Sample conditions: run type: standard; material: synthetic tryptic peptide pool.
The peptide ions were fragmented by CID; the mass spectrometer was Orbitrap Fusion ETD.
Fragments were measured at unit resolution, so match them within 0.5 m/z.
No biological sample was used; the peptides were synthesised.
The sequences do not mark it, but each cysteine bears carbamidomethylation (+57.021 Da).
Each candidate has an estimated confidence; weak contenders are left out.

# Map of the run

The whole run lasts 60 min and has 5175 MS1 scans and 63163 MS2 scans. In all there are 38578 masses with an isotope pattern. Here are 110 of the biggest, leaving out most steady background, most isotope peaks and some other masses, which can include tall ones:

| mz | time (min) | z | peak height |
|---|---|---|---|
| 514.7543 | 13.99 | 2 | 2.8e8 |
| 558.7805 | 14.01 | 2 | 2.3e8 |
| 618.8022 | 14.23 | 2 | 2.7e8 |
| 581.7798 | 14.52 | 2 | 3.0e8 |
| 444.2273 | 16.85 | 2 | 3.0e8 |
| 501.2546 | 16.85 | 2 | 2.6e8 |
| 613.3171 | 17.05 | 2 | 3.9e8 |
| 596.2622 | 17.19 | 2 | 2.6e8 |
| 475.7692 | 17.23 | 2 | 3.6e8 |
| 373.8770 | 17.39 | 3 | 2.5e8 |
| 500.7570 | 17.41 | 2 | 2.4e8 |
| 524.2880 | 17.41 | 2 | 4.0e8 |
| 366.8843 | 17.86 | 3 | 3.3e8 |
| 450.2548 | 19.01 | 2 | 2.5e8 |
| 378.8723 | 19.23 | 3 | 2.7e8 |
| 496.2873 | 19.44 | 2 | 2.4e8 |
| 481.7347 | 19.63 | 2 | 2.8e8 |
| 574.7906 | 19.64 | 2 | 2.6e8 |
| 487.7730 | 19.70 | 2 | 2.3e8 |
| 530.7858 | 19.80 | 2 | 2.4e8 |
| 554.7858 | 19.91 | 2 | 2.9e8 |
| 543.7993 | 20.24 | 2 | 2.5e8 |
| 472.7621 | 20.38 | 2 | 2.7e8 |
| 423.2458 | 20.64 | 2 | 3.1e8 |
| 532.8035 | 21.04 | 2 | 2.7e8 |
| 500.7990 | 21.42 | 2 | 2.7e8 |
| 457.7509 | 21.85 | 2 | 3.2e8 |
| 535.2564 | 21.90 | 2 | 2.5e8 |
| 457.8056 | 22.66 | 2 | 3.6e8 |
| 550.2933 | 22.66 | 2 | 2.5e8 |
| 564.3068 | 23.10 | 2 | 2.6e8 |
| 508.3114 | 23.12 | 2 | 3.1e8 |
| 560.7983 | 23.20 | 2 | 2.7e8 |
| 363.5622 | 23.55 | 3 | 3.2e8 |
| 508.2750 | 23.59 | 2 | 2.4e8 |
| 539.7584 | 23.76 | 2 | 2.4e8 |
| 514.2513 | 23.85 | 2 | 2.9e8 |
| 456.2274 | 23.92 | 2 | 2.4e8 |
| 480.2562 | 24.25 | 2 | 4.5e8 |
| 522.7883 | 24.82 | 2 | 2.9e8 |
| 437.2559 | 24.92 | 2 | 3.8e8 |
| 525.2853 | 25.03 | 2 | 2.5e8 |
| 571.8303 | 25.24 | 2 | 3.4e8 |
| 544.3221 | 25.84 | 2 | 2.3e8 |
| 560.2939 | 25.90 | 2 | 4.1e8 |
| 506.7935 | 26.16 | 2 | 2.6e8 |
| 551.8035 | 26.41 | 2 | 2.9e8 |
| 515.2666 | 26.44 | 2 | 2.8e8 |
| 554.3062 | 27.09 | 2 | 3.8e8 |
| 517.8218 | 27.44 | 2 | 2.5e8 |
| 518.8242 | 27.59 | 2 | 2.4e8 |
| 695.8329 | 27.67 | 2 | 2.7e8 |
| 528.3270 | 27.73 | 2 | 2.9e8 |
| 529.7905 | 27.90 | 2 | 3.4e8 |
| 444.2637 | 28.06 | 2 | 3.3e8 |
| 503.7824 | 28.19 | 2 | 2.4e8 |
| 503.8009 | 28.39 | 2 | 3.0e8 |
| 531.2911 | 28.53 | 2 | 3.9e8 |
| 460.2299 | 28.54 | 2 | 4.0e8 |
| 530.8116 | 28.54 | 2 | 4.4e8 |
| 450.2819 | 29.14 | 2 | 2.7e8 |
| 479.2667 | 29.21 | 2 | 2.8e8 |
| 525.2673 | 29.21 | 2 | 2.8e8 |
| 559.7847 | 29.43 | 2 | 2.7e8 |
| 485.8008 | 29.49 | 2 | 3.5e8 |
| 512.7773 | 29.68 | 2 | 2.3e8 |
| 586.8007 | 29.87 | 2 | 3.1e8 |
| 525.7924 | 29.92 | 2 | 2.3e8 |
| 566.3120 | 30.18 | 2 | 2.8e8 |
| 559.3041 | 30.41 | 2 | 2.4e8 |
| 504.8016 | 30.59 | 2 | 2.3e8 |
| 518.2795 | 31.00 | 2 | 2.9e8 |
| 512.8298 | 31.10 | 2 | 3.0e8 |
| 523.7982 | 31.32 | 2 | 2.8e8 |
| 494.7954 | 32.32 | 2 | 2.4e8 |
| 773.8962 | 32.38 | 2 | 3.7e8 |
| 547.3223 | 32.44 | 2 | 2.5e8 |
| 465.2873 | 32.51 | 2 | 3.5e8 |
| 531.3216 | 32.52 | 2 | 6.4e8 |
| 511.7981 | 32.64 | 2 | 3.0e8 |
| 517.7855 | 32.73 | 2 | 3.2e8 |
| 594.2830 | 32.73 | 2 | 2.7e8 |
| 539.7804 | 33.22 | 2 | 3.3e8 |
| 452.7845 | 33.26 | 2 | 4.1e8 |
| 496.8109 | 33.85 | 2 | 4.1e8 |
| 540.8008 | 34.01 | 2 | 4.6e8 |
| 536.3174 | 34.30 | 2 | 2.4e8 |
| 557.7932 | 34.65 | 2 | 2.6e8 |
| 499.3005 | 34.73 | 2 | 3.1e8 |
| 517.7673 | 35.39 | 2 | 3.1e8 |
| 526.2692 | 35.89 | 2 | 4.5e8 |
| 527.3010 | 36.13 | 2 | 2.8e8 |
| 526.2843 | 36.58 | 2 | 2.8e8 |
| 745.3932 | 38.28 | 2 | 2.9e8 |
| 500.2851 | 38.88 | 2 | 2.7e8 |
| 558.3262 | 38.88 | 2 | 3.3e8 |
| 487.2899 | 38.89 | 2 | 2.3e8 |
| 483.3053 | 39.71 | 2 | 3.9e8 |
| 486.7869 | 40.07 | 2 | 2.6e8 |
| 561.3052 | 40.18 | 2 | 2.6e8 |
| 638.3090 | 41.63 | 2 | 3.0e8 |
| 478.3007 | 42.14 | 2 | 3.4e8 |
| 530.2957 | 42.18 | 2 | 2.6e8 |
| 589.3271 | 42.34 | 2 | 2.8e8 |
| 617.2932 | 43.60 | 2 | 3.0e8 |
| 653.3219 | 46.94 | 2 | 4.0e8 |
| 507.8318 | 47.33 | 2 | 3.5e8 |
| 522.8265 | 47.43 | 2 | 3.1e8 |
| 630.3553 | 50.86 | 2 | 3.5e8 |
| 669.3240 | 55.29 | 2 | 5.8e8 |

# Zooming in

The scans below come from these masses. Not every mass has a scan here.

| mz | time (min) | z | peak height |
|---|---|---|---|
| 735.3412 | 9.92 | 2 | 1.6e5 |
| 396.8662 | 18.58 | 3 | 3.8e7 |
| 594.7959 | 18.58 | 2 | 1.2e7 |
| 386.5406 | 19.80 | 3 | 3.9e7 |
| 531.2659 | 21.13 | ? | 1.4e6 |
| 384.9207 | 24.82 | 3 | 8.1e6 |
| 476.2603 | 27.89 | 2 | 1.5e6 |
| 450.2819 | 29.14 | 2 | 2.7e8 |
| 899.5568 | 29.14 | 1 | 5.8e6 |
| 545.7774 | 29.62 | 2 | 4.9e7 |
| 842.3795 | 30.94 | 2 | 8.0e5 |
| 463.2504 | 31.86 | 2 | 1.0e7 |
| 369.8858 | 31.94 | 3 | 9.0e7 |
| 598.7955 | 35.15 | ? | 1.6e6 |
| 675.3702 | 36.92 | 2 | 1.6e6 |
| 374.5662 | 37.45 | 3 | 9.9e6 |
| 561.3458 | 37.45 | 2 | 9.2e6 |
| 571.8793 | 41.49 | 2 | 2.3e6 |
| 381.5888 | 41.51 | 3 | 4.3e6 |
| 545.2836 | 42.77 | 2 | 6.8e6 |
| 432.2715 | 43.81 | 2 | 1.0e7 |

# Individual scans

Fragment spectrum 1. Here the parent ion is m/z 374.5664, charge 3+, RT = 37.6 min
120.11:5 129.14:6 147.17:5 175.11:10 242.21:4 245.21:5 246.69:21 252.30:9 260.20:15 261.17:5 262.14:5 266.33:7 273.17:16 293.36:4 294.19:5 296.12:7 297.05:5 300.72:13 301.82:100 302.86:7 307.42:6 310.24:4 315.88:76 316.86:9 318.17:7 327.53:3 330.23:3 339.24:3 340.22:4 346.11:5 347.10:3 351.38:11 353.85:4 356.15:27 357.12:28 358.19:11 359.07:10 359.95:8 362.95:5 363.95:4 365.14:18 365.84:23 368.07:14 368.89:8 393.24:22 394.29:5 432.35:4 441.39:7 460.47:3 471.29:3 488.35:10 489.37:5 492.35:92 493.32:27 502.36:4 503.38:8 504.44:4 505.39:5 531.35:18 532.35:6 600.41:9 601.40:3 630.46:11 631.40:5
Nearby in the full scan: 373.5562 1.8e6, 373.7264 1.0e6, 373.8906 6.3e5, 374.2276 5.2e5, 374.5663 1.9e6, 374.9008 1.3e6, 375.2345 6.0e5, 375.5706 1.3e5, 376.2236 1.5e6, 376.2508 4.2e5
Peaks accounted for: 120.11 [F immonium], 147.17 [y1], 242.21 [a2], 246.69 [y4^2], 252.30 [b2-H2O], 294.19 [y2], 315.88 [b5^2], 356.15 [a3 or b6-H2O^2], 365.14 [b6^2], 393.24 [y3], 394.29 [y3 isotope], 488.35 [b8^2], 492.35 [y4], 493.32 [y4 isotope], 531.35 [b4], 532.35 [b4 isotope], 630.46 [b5], 631.40 [b5 isotope]
Suggested sequence: IRNFVVVFK
Match probability: 99%

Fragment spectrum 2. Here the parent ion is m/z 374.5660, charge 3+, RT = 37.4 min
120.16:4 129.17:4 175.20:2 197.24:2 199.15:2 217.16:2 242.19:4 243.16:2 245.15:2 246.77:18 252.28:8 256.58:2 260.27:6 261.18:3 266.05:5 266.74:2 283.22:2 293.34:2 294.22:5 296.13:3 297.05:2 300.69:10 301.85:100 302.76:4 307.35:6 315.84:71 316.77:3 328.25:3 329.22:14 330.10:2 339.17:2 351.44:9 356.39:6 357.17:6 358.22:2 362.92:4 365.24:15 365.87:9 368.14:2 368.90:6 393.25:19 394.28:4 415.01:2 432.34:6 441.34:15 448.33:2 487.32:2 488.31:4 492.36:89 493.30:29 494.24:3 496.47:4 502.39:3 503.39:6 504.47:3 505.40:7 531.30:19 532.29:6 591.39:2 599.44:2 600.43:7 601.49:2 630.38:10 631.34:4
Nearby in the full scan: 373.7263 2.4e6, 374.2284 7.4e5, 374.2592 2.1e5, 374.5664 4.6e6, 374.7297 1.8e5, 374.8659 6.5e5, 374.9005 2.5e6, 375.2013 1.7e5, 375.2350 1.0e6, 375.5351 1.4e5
Same precursor as scan 1 and at about the same time. Shared peaks include scan 1's b4, b5, b5^2, b6^2, y2, y3, y4 and y4^2.
Peaks accounted for: 120.16 [F immonium], 242.19 [a2], 246.77 [y4^2], 294.22 [y2], 315.84 [b5^2], 365.24 [b6^2], 393.25 [y3], 394.28 [y3 isotope], 492.36 [y4], 493.30 [y4 isotope], 531.30 [b4], 532.29 [b4 isotope], 591.39 [y5], 630.38 [b5], 631.34 [b5 isotope]
Suggested sequence: IRNFVVVFK
Match probability: 99%

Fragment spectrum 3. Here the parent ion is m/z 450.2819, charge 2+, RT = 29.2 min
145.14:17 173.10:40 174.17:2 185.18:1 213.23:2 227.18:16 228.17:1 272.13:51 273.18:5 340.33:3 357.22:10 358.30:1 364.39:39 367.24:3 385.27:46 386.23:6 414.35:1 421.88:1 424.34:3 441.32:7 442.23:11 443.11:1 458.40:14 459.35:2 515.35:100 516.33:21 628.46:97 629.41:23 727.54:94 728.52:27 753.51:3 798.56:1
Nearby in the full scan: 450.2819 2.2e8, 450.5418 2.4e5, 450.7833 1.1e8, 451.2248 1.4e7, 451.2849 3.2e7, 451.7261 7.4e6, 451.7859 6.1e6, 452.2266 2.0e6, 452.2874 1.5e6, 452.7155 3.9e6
Peaks accounted for: 145.14 [a2], 173.10 [b2], 272.13 [b3], 357.22 [a4], 364.39 [y7^2], 367.24 [b4-H2O], 385.27 [b4], 386.23 [b4 isotope], 424.34 [b5-H2O], 442.23 [b5], 443.11 [b5 isotope], 458.40 [y4], 459.35 [y4 isotope], 515.35 [y5], 516.33 [y5 isotope], 628.46 [y6], 629.41 [y6 isotope], 727.54 [y7], 728.52 [y7 isotope], 753.51 [b8]
Suggested sequence: TAVLGPTLK
Match probability: 99%

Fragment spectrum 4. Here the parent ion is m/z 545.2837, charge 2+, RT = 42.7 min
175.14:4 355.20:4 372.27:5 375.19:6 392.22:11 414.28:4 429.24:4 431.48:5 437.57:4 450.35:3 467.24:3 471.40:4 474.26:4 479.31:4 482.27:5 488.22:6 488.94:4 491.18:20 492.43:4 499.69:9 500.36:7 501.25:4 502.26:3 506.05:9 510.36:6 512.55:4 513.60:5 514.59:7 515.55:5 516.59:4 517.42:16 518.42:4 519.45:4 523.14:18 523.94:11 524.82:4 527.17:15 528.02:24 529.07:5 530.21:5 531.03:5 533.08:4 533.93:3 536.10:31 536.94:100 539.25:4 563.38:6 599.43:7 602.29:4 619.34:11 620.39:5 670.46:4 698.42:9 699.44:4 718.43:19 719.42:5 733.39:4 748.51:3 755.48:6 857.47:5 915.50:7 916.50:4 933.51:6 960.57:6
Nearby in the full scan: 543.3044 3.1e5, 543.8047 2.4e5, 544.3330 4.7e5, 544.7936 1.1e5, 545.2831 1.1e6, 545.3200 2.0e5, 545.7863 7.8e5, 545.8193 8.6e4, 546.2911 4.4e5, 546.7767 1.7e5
Peaks accounted for: 175.14 [y1], 355.20 [b3-NH3], 372.27 [b3], 375.19 [y3-NH3], 392.22 [y3], 471.40 [b4], 474.26 [y4-NH3], 491.18 [y4], 536.10 [precursor-H2O^2], 599.43 [b5], 602.29 [y5-NH3], 619.34 [y5], 620.39 [y5 isotope], 670.46 [a6], 698.42 [b6], 699.44 [b6 isotope], 718.43 [y6], 719.42 [y6 isotope], 755.48 [b7], 857.47 [y7-NH3], 915.50 [b8], 916.50 [b8 isotope]
Suggested sequence: NTRVQVGCR
Match probability: 99%

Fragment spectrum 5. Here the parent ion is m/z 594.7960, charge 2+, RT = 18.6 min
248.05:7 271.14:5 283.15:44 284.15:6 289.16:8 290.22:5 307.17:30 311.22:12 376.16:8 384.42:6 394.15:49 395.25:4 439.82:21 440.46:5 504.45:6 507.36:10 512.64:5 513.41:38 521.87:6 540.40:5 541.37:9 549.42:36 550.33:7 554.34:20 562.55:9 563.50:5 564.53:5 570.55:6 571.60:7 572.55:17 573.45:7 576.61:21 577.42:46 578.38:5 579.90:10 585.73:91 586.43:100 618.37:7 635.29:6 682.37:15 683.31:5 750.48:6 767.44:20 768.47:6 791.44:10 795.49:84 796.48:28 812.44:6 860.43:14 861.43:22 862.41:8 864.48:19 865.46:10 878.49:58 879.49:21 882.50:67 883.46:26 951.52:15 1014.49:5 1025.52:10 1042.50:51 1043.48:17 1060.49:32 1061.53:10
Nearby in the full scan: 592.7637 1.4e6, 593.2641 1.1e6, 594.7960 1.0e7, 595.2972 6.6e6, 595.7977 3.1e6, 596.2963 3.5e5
Peaks accounted for: 283.15 [a2], 289.16 [y2-H2O], 307.17 [y2], 311.22 [b2], 376.16 [y3-H2O], 394.15 [y3], 395.25 [y3 isotope], 439.82 [y7^2], 507.36 [y4], 513.41 [y8^2], 554.34 [b4], 585.73 [precursor-H2O^2], 618.37 [y5-NH3], 635.29 [y5], 682.37 [b5], 683.31 [b5 isotope], 767.44 [a6], 791.44 [y6], 795.49 [b6], 796.48 [b6 isotope], 860.43 [y7-H2O], 861.43 [y7-NH3], 862.41 [y7-NH3 isotope], 864.48 [b7-H2O], 878.49 [y7], 879.49 [y7 isotope], 882.50 [b7], 883.46 [b7 isotope], 1014.49 [a8], 1025.52 [y8], 1042.50 [b8], 1043.48 [b8 isotope]
Suggested sequence: YFSRQLSCK
Match probability: 99%

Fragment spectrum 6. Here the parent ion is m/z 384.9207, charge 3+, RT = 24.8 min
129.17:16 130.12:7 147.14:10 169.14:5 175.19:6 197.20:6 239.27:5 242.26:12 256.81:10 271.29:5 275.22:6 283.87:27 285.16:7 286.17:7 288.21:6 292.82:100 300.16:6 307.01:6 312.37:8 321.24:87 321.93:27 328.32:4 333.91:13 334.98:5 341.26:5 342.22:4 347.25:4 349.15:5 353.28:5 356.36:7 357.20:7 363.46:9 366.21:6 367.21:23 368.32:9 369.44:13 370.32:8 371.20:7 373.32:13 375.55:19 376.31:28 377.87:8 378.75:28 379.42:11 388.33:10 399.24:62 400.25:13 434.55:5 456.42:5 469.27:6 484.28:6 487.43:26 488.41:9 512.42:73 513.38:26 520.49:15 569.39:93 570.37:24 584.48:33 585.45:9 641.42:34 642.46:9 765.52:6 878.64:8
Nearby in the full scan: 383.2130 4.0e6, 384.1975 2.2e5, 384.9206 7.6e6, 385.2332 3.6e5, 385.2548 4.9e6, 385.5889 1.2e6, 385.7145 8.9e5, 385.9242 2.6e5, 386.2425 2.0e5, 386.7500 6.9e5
Peaks accounted for: 129.17 [a1 or y1-H2O], 147.14 [y1], 256.81 [b4^2], 275.22 [y2], 285.16 [b5^2], 286.17 [b2], 292.82 [y5^2], 321.24 [y6^2], 333.91 [b6^2], 377.87 [y7^2], 388.33 [y3], 399.24 [b3], 400.25 [b3 isotope], 434.55 [y8^2], 487.43 [y4], 488.41 [y4 isotope], 512.42 [b4], 513.38 [b4 isotope], 569.39 [b5], 570.37 [b5 isotope], 584.48 [y5], 585.45 [y5 isotope], 641.42 [y6], 642.46 [y6 isotope], 765.52 [b7], 878.64 [b8]
Suggested sequence: RELLGPVLKK
Match probability: 99%

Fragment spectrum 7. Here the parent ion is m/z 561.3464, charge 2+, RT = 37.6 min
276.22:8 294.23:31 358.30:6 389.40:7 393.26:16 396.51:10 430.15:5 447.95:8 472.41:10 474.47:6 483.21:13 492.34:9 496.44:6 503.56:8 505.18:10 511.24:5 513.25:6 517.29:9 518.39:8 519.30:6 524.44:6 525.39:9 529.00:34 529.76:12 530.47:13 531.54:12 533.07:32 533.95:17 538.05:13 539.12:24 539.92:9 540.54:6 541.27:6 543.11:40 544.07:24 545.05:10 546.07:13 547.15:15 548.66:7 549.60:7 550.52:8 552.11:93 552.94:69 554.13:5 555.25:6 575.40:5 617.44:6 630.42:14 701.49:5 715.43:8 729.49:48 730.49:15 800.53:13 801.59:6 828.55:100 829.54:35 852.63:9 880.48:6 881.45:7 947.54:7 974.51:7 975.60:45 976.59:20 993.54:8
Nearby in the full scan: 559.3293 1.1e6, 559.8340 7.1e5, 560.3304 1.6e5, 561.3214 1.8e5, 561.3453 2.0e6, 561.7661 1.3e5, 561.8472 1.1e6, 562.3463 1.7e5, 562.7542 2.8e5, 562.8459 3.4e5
Same neutral mass as scan 1, in a different charge state and at about the same time. The peaks in common include scan 1's b5, y2, y3 and y4.
Peaks accounted for: 276.22 [y2-H2O], 294.23 [y2], 393.26 [y3], 492.34 [y4], 513.25 [b4-H2O], 552.11 [precursor-H2O^2], 630.42 [b5], 701.49 [a6], 729.49 [b6], 730.49 [b6 isotope], 800.53 [a7], 828.55 [b7], 829.54 [b7 isotope], 852.63 [y7], 975.60 [b8], 976.59 [b8 isotope]
Suggested sequence: IRNFVVVFK
Match probability: 99%

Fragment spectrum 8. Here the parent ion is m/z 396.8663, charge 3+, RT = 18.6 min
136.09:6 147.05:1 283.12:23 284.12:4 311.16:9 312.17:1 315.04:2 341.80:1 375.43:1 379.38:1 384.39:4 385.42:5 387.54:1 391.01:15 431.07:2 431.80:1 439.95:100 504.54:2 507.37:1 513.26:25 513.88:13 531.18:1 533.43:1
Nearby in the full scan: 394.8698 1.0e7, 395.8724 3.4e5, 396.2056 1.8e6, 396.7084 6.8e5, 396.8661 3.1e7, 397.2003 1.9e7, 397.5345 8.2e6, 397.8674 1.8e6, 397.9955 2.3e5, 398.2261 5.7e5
Peaks accounted for: 283.12 [a2], 311.16 [b2], 391.01 [precursor-H2O^3], 439.95 [y7^2]
Suggested sequence: YFSRQLSCK
Match probability: 95%

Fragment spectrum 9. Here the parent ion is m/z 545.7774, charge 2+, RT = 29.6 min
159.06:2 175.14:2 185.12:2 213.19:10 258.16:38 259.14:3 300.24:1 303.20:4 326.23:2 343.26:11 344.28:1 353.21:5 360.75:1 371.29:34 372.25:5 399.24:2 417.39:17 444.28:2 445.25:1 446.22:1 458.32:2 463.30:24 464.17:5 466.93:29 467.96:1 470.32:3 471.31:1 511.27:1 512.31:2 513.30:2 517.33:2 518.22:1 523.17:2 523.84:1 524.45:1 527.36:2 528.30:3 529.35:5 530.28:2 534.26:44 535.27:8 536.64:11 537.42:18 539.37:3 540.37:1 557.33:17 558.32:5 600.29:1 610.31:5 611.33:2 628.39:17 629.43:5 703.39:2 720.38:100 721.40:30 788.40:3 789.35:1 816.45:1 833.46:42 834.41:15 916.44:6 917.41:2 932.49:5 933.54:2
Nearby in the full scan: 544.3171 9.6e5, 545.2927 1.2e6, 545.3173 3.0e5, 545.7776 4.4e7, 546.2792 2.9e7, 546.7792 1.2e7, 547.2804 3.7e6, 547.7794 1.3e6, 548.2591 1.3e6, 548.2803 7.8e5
Peaks accounted for: 175.14 [y1], 258.16 [b3], 303.20 [y2], 343.26 [a4], 353.21 [b4-H2O], 371.29 [b4], 372.25 [b4 isotope], 417.39 [y6^2], 463.30 [y3], 464.17 [y3 isotope], 466.93 [y7^2], 517.33 [y4-NH3], 518.22 [y4-NH3 isotope], 529.35 [a5], 534.26 [y4], 535.27 [y4 isotope], 536.64 [precursor-H2O^2], 539.37 [b5-H2O], 540.37 [b5-H2O isotope], 557.33 [b5], 558.32 [b5 isotope], 610.31 [b6-H2O], 611.33 [b6-H2O isotope], 628.39 [b6], 629.43 [b6 isotope], 720.38 [y5], 721.40 [y5 isotope], 788.40 [b7], 789.35 [b7 isotope], 833.46 [y6], 834.41 [y6 isotope], 916.44 [b8], 917.41 [b8 isotope], 932.49 [y7], 933.54 [y7 isotope]
Suggested sequence: SAVIWACQR
Match probability: 99%

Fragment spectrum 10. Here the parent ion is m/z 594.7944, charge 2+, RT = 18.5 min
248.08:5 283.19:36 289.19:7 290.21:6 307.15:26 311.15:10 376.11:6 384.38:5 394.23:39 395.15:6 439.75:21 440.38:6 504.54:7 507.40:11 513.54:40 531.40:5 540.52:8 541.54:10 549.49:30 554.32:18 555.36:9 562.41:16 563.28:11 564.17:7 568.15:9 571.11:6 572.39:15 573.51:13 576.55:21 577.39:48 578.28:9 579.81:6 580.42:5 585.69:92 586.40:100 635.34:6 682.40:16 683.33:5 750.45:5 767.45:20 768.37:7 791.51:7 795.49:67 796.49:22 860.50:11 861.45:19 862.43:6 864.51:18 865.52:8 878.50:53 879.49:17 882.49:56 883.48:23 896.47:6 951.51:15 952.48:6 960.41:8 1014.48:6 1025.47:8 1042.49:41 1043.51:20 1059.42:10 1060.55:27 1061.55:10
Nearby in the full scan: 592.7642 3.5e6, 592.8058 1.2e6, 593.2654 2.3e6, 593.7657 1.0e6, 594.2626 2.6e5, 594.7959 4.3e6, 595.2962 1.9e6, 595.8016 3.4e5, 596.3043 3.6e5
Same precursor as scan 5 and at about the same time. The peaks in common include that scan's y2, y3, y4, y5, y6, y7, y7^2 and y8^2.
Peaks accounted for: 283.19 [a2], 289.19 [y2-H2O], 307.15 [y2], 311.15 [b2], 394.23 [y3], 395.15 [y3 isotope], 439.75 [y7^2], 507.40 [y4], 513.54 [y8^2], 554.32 [b4], 585.69 [precursor-H2O^2], 635.34 [y5], 682.40 [b5], 683.33 [b5 isotope], 767.45 [a6], 791.51 [y6], 795.49 [b6], 796.49 [b6 isotope], 860.50 [y7-H2O], 861.45 [y7-NH3], 862.43 [y7-NH3 isotope], 864.51 [b7-H2O], 865.52 [b7-H2O isotope], 878.50 [y7], 879.49 [y7 isotope], 882.49 [b7], 883.48 [b7 isotope], 1014.48 [a8], 1042.49 [b8], 1043.51 [b8 isotope]
Suggested sequence: YFSRQLSCK
Match probability: 99%

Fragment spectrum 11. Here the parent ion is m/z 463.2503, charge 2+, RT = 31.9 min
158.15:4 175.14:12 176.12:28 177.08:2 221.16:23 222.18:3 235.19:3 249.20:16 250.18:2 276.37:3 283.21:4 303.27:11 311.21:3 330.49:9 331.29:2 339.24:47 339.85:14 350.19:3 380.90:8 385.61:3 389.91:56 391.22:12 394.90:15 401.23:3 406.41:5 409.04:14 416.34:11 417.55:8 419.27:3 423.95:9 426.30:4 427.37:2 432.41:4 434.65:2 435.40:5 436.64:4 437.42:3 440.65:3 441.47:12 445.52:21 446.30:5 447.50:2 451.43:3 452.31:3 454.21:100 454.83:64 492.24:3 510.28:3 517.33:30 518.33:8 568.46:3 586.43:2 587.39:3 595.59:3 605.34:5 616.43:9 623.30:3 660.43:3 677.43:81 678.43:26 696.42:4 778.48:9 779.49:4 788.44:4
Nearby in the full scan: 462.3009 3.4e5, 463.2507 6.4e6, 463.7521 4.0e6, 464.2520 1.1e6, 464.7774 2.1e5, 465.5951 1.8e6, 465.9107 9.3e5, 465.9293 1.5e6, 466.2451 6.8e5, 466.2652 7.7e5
Peaks accounted for: 158.15 [y1-NH3], 175.14 [y1], 221.16 [a2], 249.20 [b2], 303.27 [y2], 339.24 [y5^2], 380.90 [y6-H2O^2], 389.91 [y6^2], 391.22 [b3-H2O], 416.34 [y3], 454.21 [precursor-H2O^2], 492.24 [b4-H2O], 510.28 [b4], 517.33 [y4], 518.33 [y4 isotope], 605.34 [b5-H2O], 623.30 [b5], 660.43 [y5-NH3], 677.43 [y5], 678.43 [y5 isotope], 778.48 [y6], 779.49 [y6 isotope]
Suggested sequence: FTCTIKR
Match probability: 99%

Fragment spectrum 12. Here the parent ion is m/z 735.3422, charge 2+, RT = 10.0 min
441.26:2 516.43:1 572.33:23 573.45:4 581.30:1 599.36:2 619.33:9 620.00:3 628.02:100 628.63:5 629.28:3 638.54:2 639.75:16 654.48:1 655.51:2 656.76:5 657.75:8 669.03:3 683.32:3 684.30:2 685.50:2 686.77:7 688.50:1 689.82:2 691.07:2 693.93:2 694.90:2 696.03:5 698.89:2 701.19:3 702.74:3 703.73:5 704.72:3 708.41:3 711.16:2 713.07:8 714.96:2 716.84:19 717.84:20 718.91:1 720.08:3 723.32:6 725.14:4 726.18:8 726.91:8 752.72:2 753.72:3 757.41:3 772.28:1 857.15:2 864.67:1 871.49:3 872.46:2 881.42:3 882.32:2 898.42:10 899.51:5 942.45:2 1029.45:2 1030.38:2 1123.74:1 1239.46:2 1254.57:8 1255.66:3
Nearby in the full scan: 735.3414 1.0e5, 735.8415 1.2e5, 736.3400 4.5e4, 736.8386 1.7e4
Peaks accounted for: 441.26 [b4], 572.33 [y5], 573.45 [y5 isotope], 581.30 [b6-H2O], 628.02 [y12^2], 757.41 [y7], 871.49 [y8], 881.42 [b9-NH3], 882.32 [b9-NH3 isotope], 898.42 [b9], 899.51 [b9 isotope], 942.45 [y9], 1254.57 [y12], 1255.66 [y12 isotope]
Suggested sequence: SQPQSANGQPQDGR
Match probability: 99%

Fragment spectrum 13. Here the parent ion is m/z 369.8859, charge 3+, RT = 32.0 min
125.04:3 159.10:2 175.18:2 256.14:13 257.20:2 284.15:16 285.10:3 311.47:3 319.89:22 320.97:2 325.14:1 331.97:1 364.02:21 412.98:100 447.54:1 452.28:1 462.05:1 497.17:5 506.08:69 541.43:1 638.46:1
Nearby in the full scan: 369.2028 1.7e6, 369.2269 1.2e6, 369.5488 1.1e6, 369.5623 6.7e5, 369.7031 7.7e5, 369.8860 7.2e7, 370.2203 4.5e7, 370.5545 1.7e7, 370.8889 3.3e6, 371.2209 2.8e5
Peaks accounted for: 256.14 [a2], 284.15 [b2 or b5^2], 319.89 [y5^2], 364.02 [precursor-H2O^3], 412.98 [y7^2], 506.08 [y8^2], 541.43 [y4], 638.46 [y5]
Suggested sequence: PWSVPPLRR
Match probability: 99%

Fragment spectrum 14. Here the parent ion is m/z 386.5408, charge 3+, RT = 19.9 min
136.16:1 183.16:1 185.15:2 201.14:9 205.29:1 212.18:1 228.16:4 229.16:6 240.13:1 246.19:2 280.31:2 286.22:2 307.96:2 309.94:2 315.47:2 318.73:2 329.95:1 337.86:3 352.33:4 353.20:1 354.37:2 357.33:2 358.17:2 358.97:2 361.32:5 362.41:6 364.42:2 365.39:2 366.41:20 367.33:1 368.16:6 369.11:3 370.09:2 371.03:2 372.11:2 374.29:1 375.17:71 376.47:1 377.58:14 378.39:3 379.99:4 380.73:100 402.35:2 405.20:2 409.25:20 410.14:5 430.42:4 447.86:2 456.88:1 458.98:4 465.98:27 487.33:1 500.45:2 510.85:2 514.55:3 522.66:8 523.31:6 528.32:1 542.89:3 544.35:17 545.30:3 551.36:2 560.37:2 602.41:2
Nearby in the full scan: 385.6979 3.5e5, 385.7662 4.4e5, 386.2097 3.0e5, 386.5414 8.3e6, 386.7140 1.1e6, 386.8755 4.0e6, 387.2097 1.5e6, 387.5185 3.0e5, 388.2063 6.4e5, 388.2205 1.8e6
Peaks accounted for: 228.16 [y2-H2O], 229.16 [y2-NH3], 246.19 [y2], 318.73 [y5^2], 366.41 [b7-H2O^2 or y6-H2O^2], 375.17 [b7^2 or y6^2], 380.73 [precursor-H2O^3], 409.25 [y3 or b4]
Suggested sequence: SPSHLRAYAR
Match probability: 30%

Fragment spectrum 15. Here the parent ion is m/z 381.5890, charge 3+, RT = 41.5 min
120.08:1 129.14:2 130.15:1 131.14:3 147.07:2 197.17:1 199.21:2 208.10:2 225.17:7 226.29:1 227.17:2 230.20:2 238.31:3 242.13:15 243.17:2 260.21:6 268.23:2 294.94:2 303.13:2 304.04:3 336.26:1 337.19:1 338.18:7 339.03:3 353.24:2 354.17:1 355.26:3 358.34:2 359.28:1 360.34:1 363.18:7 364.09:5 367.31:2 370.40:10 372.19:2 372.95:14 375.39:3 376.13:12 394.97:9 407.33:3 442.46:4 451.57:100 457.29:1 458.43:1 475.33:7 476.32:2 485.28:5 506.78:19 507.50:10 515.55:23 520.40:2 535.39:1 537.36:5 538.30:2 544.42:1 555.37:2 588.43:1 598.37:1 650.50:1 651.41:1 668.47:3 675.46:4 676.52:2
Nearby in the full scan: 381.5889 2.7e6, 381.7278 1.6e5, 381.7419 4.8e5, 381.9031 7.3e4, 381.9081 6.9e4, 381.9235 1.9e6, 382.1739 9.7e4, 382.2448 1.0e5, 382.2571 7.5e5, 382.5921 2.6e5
Peaks accounted for: 129.14 [y1-H2O], 147.07 [y1], 225.17 [b2-NH3], 242.13 [b2], 355.26 [b3], 394.97 [y7^2], 451.57 [y8^2], 475.33 [y4], 476.32 [y4 isotope], 506.78 [y9-NH3^2 or y9-H2O^2], 515.55 [y9^2], 537.36 [b5-H2O], 555.37 [b5], 668.47 [b6], 675.46 [y6], 676.52 [y6 isotope]
Suggested sequence: LQLLSLVTKK
Match probability: 99%

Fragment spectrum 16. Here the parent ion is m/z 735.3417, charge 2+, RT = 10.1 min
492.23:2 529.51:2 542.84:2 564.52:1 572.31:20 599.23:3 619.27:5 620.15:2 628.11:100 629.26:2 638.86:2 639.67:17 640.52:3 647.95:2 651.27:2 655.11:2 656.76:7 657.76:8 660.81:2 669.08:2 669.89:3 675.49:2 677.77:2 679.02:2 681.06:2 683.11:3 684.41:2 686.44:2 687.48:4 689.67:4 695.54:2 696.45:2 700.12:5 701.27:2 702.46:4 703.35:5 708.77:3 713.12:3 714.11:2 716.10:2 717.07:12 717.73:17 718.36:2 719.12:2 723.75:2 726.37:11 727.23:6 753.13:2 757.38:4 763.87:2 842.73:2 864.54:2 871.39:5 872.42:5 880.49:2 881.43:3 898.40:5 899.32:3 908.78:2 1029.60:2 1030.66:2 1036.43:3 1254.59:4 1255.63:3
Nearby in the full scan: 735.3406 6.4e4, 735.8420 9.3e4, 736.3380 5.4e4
The same precursor as scan 12 and at about the same time. Recurring here: that scan's b9, y5, y7, y8, y12 and y12^2.
Peaks accounted for: 572.31 [y5], 599.23 [b6], 628.11 [y12^2], 726.37 [precursor-H2O^2], 757.38 [y7], 871.39 [y8], 881.43 [b9-NH3], 898.40 [b9], 899.32 [b9 isotope], 1029.60 [y10], 1030.66 [y10 isotope], 1254.59 [y12], 1255.63 [y12 isotope]
Suggested sequence: SQPQSANGQPQDGR
Match probability: 90%

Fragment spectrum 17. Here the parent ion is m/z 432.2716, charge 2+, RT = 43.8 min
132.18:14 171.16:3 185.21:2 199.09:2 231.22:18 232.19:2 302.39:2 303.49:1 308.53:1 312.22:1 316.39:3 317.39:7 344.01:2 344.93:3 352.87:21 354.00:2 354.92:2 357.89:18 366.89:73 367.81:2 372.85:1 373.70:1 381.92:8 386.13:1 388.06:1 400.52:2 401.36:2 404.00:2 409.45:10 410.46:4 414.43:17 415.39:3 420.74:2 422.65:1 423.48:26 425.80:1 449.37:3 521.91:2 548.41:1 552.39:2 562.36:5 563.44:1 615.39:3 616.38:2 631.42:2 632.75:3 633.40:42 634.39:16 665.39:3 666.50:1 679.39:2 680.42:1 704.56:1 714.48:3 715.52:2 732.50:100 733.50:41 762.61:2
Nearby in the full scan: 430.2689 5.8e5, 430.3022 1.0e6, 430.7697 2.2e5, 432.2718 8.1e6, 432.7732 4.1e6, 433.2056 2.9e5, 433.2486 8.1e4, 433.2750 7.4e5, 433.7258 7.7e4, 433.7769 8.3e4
Peaks accounted for: 132.18 [y1], 171.16 [a2], 231.22 [y2], 357.89 [b7-H2O^2], 366.89 [b7^2], 381.92 [y7^2], 423.48 [precursor-H2O^2], 449.37 [b4], 562.36 [b5], 563.44 [b5 isotope], 615.39 [b6-H2O], 633.40 [b6], 634.39 [b6 isotope], 665.39 [y6], 666.50 [y6 isotope], 714.48 [b7-H2O], 715.52 [b7-H2O isotope], 732.50 [b7], 733.50 [b7 isotope]
Suggested sequence: TPLHLAVL
Match probability: 95%

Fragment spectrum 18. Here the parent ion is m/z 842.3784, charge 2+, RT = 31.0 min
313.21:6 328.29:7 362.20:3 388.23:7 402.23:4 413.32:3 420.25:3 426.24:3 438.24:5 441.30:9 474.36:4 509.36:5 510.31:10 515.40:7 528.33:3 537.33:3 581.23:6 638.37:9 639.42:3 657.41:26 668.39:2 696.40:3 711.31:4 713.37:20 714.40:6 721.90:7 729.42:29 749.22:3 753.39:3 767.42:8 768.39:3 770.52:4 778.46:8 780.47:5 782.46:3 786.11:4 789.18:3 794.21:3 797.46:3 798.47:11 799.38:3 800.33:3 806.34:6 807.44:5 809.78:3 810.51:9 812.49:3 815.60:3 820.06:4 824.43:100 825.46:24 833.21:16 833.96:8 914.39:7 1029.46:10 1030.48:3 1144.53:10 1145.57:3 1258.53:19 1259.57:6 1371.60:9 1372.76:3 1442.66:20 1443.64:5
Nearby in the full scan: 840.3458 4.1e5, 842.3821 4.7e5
Peaks accounted for: 313.21 [b3], 362.20 [y3], 426.24 [b4], 509.36 [y4], 515.40 [y8^2], 638.37 [y5 or b6-NH3], 721.90 [y12^2], 753.39 [b7-NH3], 767.42 [y6], 768.39 [y6 isotope], 770.52 [b7], 833.21 [precursor-H2O^2], 914.39 [y7], 1029.46 [y8], 1030.48 [y8 isotope], 1144.53 [y9], 1145.57 [y9 isotope], 1258.53 [y10], 1259.57 [y10 isotope], 1371.60 [y11], 1372.76 [y11 isotope], 1442.66 [y12], 1443.64 [y12 isotope]
Suggested sequence: LQALNDDFEEM[+15.9949]NTK
Match probability: 99%

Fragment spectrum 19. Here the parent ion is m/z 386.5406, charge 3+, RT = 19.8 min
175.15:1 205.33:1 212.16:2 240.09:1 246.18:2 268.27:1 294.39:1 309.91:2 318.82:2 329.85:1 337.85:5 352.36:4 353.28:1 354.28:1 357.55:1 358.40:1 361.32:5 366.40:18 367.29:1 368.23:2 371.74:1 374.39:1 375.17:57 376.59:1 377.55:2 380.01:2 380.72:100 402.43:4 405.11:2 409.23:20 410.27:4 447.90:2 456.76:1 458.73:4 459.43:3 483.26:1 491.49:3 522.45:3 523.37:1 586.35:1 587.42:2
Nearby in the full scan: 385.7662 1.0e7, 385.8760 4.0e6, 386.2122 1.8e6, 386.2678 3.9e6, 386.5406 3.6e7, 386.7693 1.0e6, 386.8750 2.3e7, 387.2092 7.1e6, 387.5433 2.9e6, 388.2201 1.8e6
Peaks accounted for: none made
Suggested sequence: not identified

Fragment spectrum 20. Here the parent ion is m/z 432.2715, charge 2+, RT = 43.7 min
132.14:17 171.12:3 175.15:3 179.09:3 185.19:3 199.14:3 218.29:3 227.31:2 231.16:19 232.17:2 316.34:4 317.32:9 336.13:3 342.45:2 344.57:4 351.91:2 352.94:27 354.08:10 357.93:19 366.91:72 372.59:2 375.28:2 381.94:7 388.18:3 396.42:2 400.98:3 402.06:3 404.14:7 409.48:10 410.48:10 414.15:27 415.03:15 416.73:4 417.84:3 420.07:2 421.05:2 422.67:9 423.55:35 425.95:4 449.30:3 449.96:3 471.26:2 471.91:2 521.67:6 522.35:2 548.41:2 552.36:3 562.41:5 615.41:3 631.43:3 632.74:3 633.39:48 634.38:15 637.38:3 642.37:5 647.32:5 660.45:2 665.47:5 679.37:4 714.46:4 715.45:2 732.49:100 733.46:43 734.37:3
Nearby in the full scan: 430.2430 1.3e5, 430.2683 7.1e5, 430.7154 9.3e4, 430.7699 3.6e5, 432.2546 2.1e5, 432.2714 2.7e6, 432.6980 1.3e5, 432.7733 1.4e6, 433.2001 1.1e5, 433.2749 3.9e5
The same precursor as scan 17 and at about the same time. The peaks in common include that scan's b4, b5, b6, b7, b7^2, y1, y2 and y6.
Peaks accounted for: 132.14 [y1], 171.12 [a2], 199.14 [b2], 231.16 [y2], 317.32 [b6^2], 357.93 [b7-H2O^2], 366.91 [b7^2], 423.55 [precursor-H2O^2], 449.30 [b4], 552.36 [y5], 562.41 [b5], 615.41 [b6-H2O], 633.39 [b6], 634.38 [b6 isotope], 665.47 [y6], 714.46 [b7-H2O], 715.45 [b7-H2O isotope], 732.49 [b7], 733.46 [b7 isotope]
Suggested sequence: TPLHLAVL
Match probability: 95%

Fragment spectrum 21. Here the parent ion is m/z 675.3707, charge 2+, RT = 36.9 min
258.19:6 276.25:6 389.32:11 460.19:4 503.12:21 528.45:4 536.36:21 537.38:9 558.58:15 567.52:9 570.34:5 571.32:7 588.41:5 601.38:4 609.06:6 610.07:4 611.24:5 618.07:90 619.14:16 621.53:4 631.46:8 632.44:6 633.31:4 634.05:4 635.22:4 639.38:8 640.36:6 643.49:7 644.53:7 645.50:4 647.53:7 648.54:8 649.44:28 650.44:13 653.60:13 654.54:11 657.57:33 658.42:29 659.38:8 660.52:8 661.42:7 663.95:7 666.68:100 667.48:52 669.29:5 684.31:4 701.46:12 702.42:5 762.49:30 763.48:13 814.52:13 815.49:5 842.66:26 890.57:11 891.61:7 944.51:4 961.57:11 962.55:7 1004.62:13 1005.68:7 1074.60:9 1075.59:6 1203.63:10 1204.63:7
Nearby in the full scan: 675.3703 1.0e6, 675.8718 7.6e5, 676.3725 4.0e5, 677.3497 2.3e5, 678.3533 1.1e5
Peaks accounted for: 258.19 [y2-H2O], 276.25 [y2], 389.32 [y3], 460.19 [b4], 503.12 [y8^2], 536.36 [y4], 537.38 [y4 isotope], 558.58 [y9-H2O^2], 567.52 [y9^2], 570.34 [b5-H2O], 571.32 [b5-NH3], 588.41 [b5], 618.07 [y10^2], 631.46 [y5-H2O], 649.44 [y5], 650.44 [y5 isotope], 666.68 [precursor-H2O^2], 684.31 [b6-NH3], 701.46 [b6], 702.42 [b6 isotope], 762.49 [y6], 763.48 [y6 isotope], 814.52 [b7], 815.49 [b7 isotope], 890.57 [y7], 891.61 [y7 isotope], 944.51 [b8-NH3], 961.57 [b8], 962.55 [b8 isotope], 1004.62 [y8], 1005.68 [y8 isotope], 1074.60 [b9], 1075.59 [b9 isotope], 1203.63 [b10], 1204.63 [b10 isotope]
Suggested sequence: DTENKILFLEK
Match probability: 99%

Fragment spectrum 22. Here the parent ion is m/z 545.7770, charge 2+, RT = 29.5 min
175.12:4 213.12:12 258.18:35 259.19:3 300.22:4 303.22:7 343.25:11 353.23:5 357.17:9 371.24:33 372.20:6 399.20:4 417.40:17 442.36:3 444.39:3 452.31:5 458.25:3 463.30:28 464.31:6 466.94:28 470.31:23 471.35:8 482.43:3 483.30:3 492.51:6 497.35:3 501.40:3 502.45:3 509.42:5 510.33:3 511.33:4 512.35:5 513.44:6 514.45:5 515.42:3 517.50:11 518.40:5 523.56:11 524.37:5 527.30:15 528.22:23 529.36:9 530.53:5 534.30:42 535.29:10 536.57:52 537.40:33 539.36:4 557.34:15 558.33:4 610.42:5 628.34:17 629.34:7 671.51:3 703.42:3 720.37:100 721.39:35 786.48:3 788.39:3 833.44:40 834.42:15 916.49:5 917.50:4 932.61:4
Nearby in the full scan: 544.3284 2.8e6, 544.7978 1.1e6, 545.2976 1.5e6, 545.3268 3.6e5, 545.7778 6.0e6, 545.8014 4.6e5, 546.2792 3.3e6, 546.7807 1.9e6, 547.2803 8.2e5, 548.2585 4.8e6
Same precursor as scan 9 and at about the same time. Recurring here: scan 9's y2, y3, y4, y5, y6, y6^2, y7 and y7^2.
Peaks accounted for: 175.12 [y1], 258.18 [b3], 303.22 [y2], 343.25 [a4], 353.23 [b4-H2O], 371.24 [b4], 372.20 [b4 isotope], 417.40 [y6^2], 463.30 [y3], 464.31 [y3 isotope], 466.94 [y7^2], 534.30 [y4], 535.29 [y4 isotope], 536.57 [precursor-H2O^2], 539.36 [b5-H2O], 557.34 [b5], 558.33 [b5 isotope], 610.42 [b6-H2O], 628.34 [b6], 629.34 [b6 isotope], 703.42 [y5-NH3], 720.37 [y5], 721.39 [y5 isotope], 788.39 [b7], 833.44 [y6], 834.42 [y6 isotope], 916.49 [b8], 917.50 [b8 isotope], 932.61 [y7]
Suggested sequence: SAVIWACQR
Match probability: 99%

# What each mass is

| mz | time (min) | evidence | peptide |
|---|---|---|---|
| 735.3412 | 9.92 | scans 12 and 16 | SQPQSANGQPQDGR |
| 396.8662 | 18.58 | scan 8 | YFSRQLSCK |
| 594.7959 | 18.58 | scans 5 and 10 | YFSRQLSCK |
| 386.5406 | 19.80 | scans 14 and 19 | SPSHLRAYAR (only a guess) |
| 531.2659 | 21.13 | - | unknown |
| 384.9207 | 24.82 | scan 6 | RELLGPVLKK |
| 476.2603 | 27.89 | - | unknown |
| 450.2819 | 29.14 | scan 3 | TAVLGPTLK |
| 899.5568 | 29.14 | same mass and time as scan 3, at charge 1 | TAVLGPTLK |
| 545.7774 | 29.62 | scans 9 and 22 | SAVIWACQR |
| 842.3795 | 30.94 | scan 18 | LQALNDDFEEM[+15.9949]NTK |
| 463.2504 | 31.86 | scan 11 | FTCTIKR |
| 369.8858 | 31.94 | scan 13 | PWSVPPLRR |
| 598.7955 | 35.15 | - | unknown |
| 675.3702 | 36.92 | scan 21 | DTENKILFLEK |
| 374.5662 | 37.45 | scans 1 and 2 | IRNFVVVFK |
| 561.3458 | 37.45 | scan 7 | IRNFVVVFK |
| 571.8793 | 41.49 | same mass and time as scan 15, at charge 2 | LQLLSLVTKK |
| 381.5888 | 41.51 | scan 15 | LQLLSLVTKK |
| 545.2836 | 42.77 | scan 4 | NTRVQVGCR |
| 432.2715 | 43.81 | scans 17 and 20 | TPLHLAVL |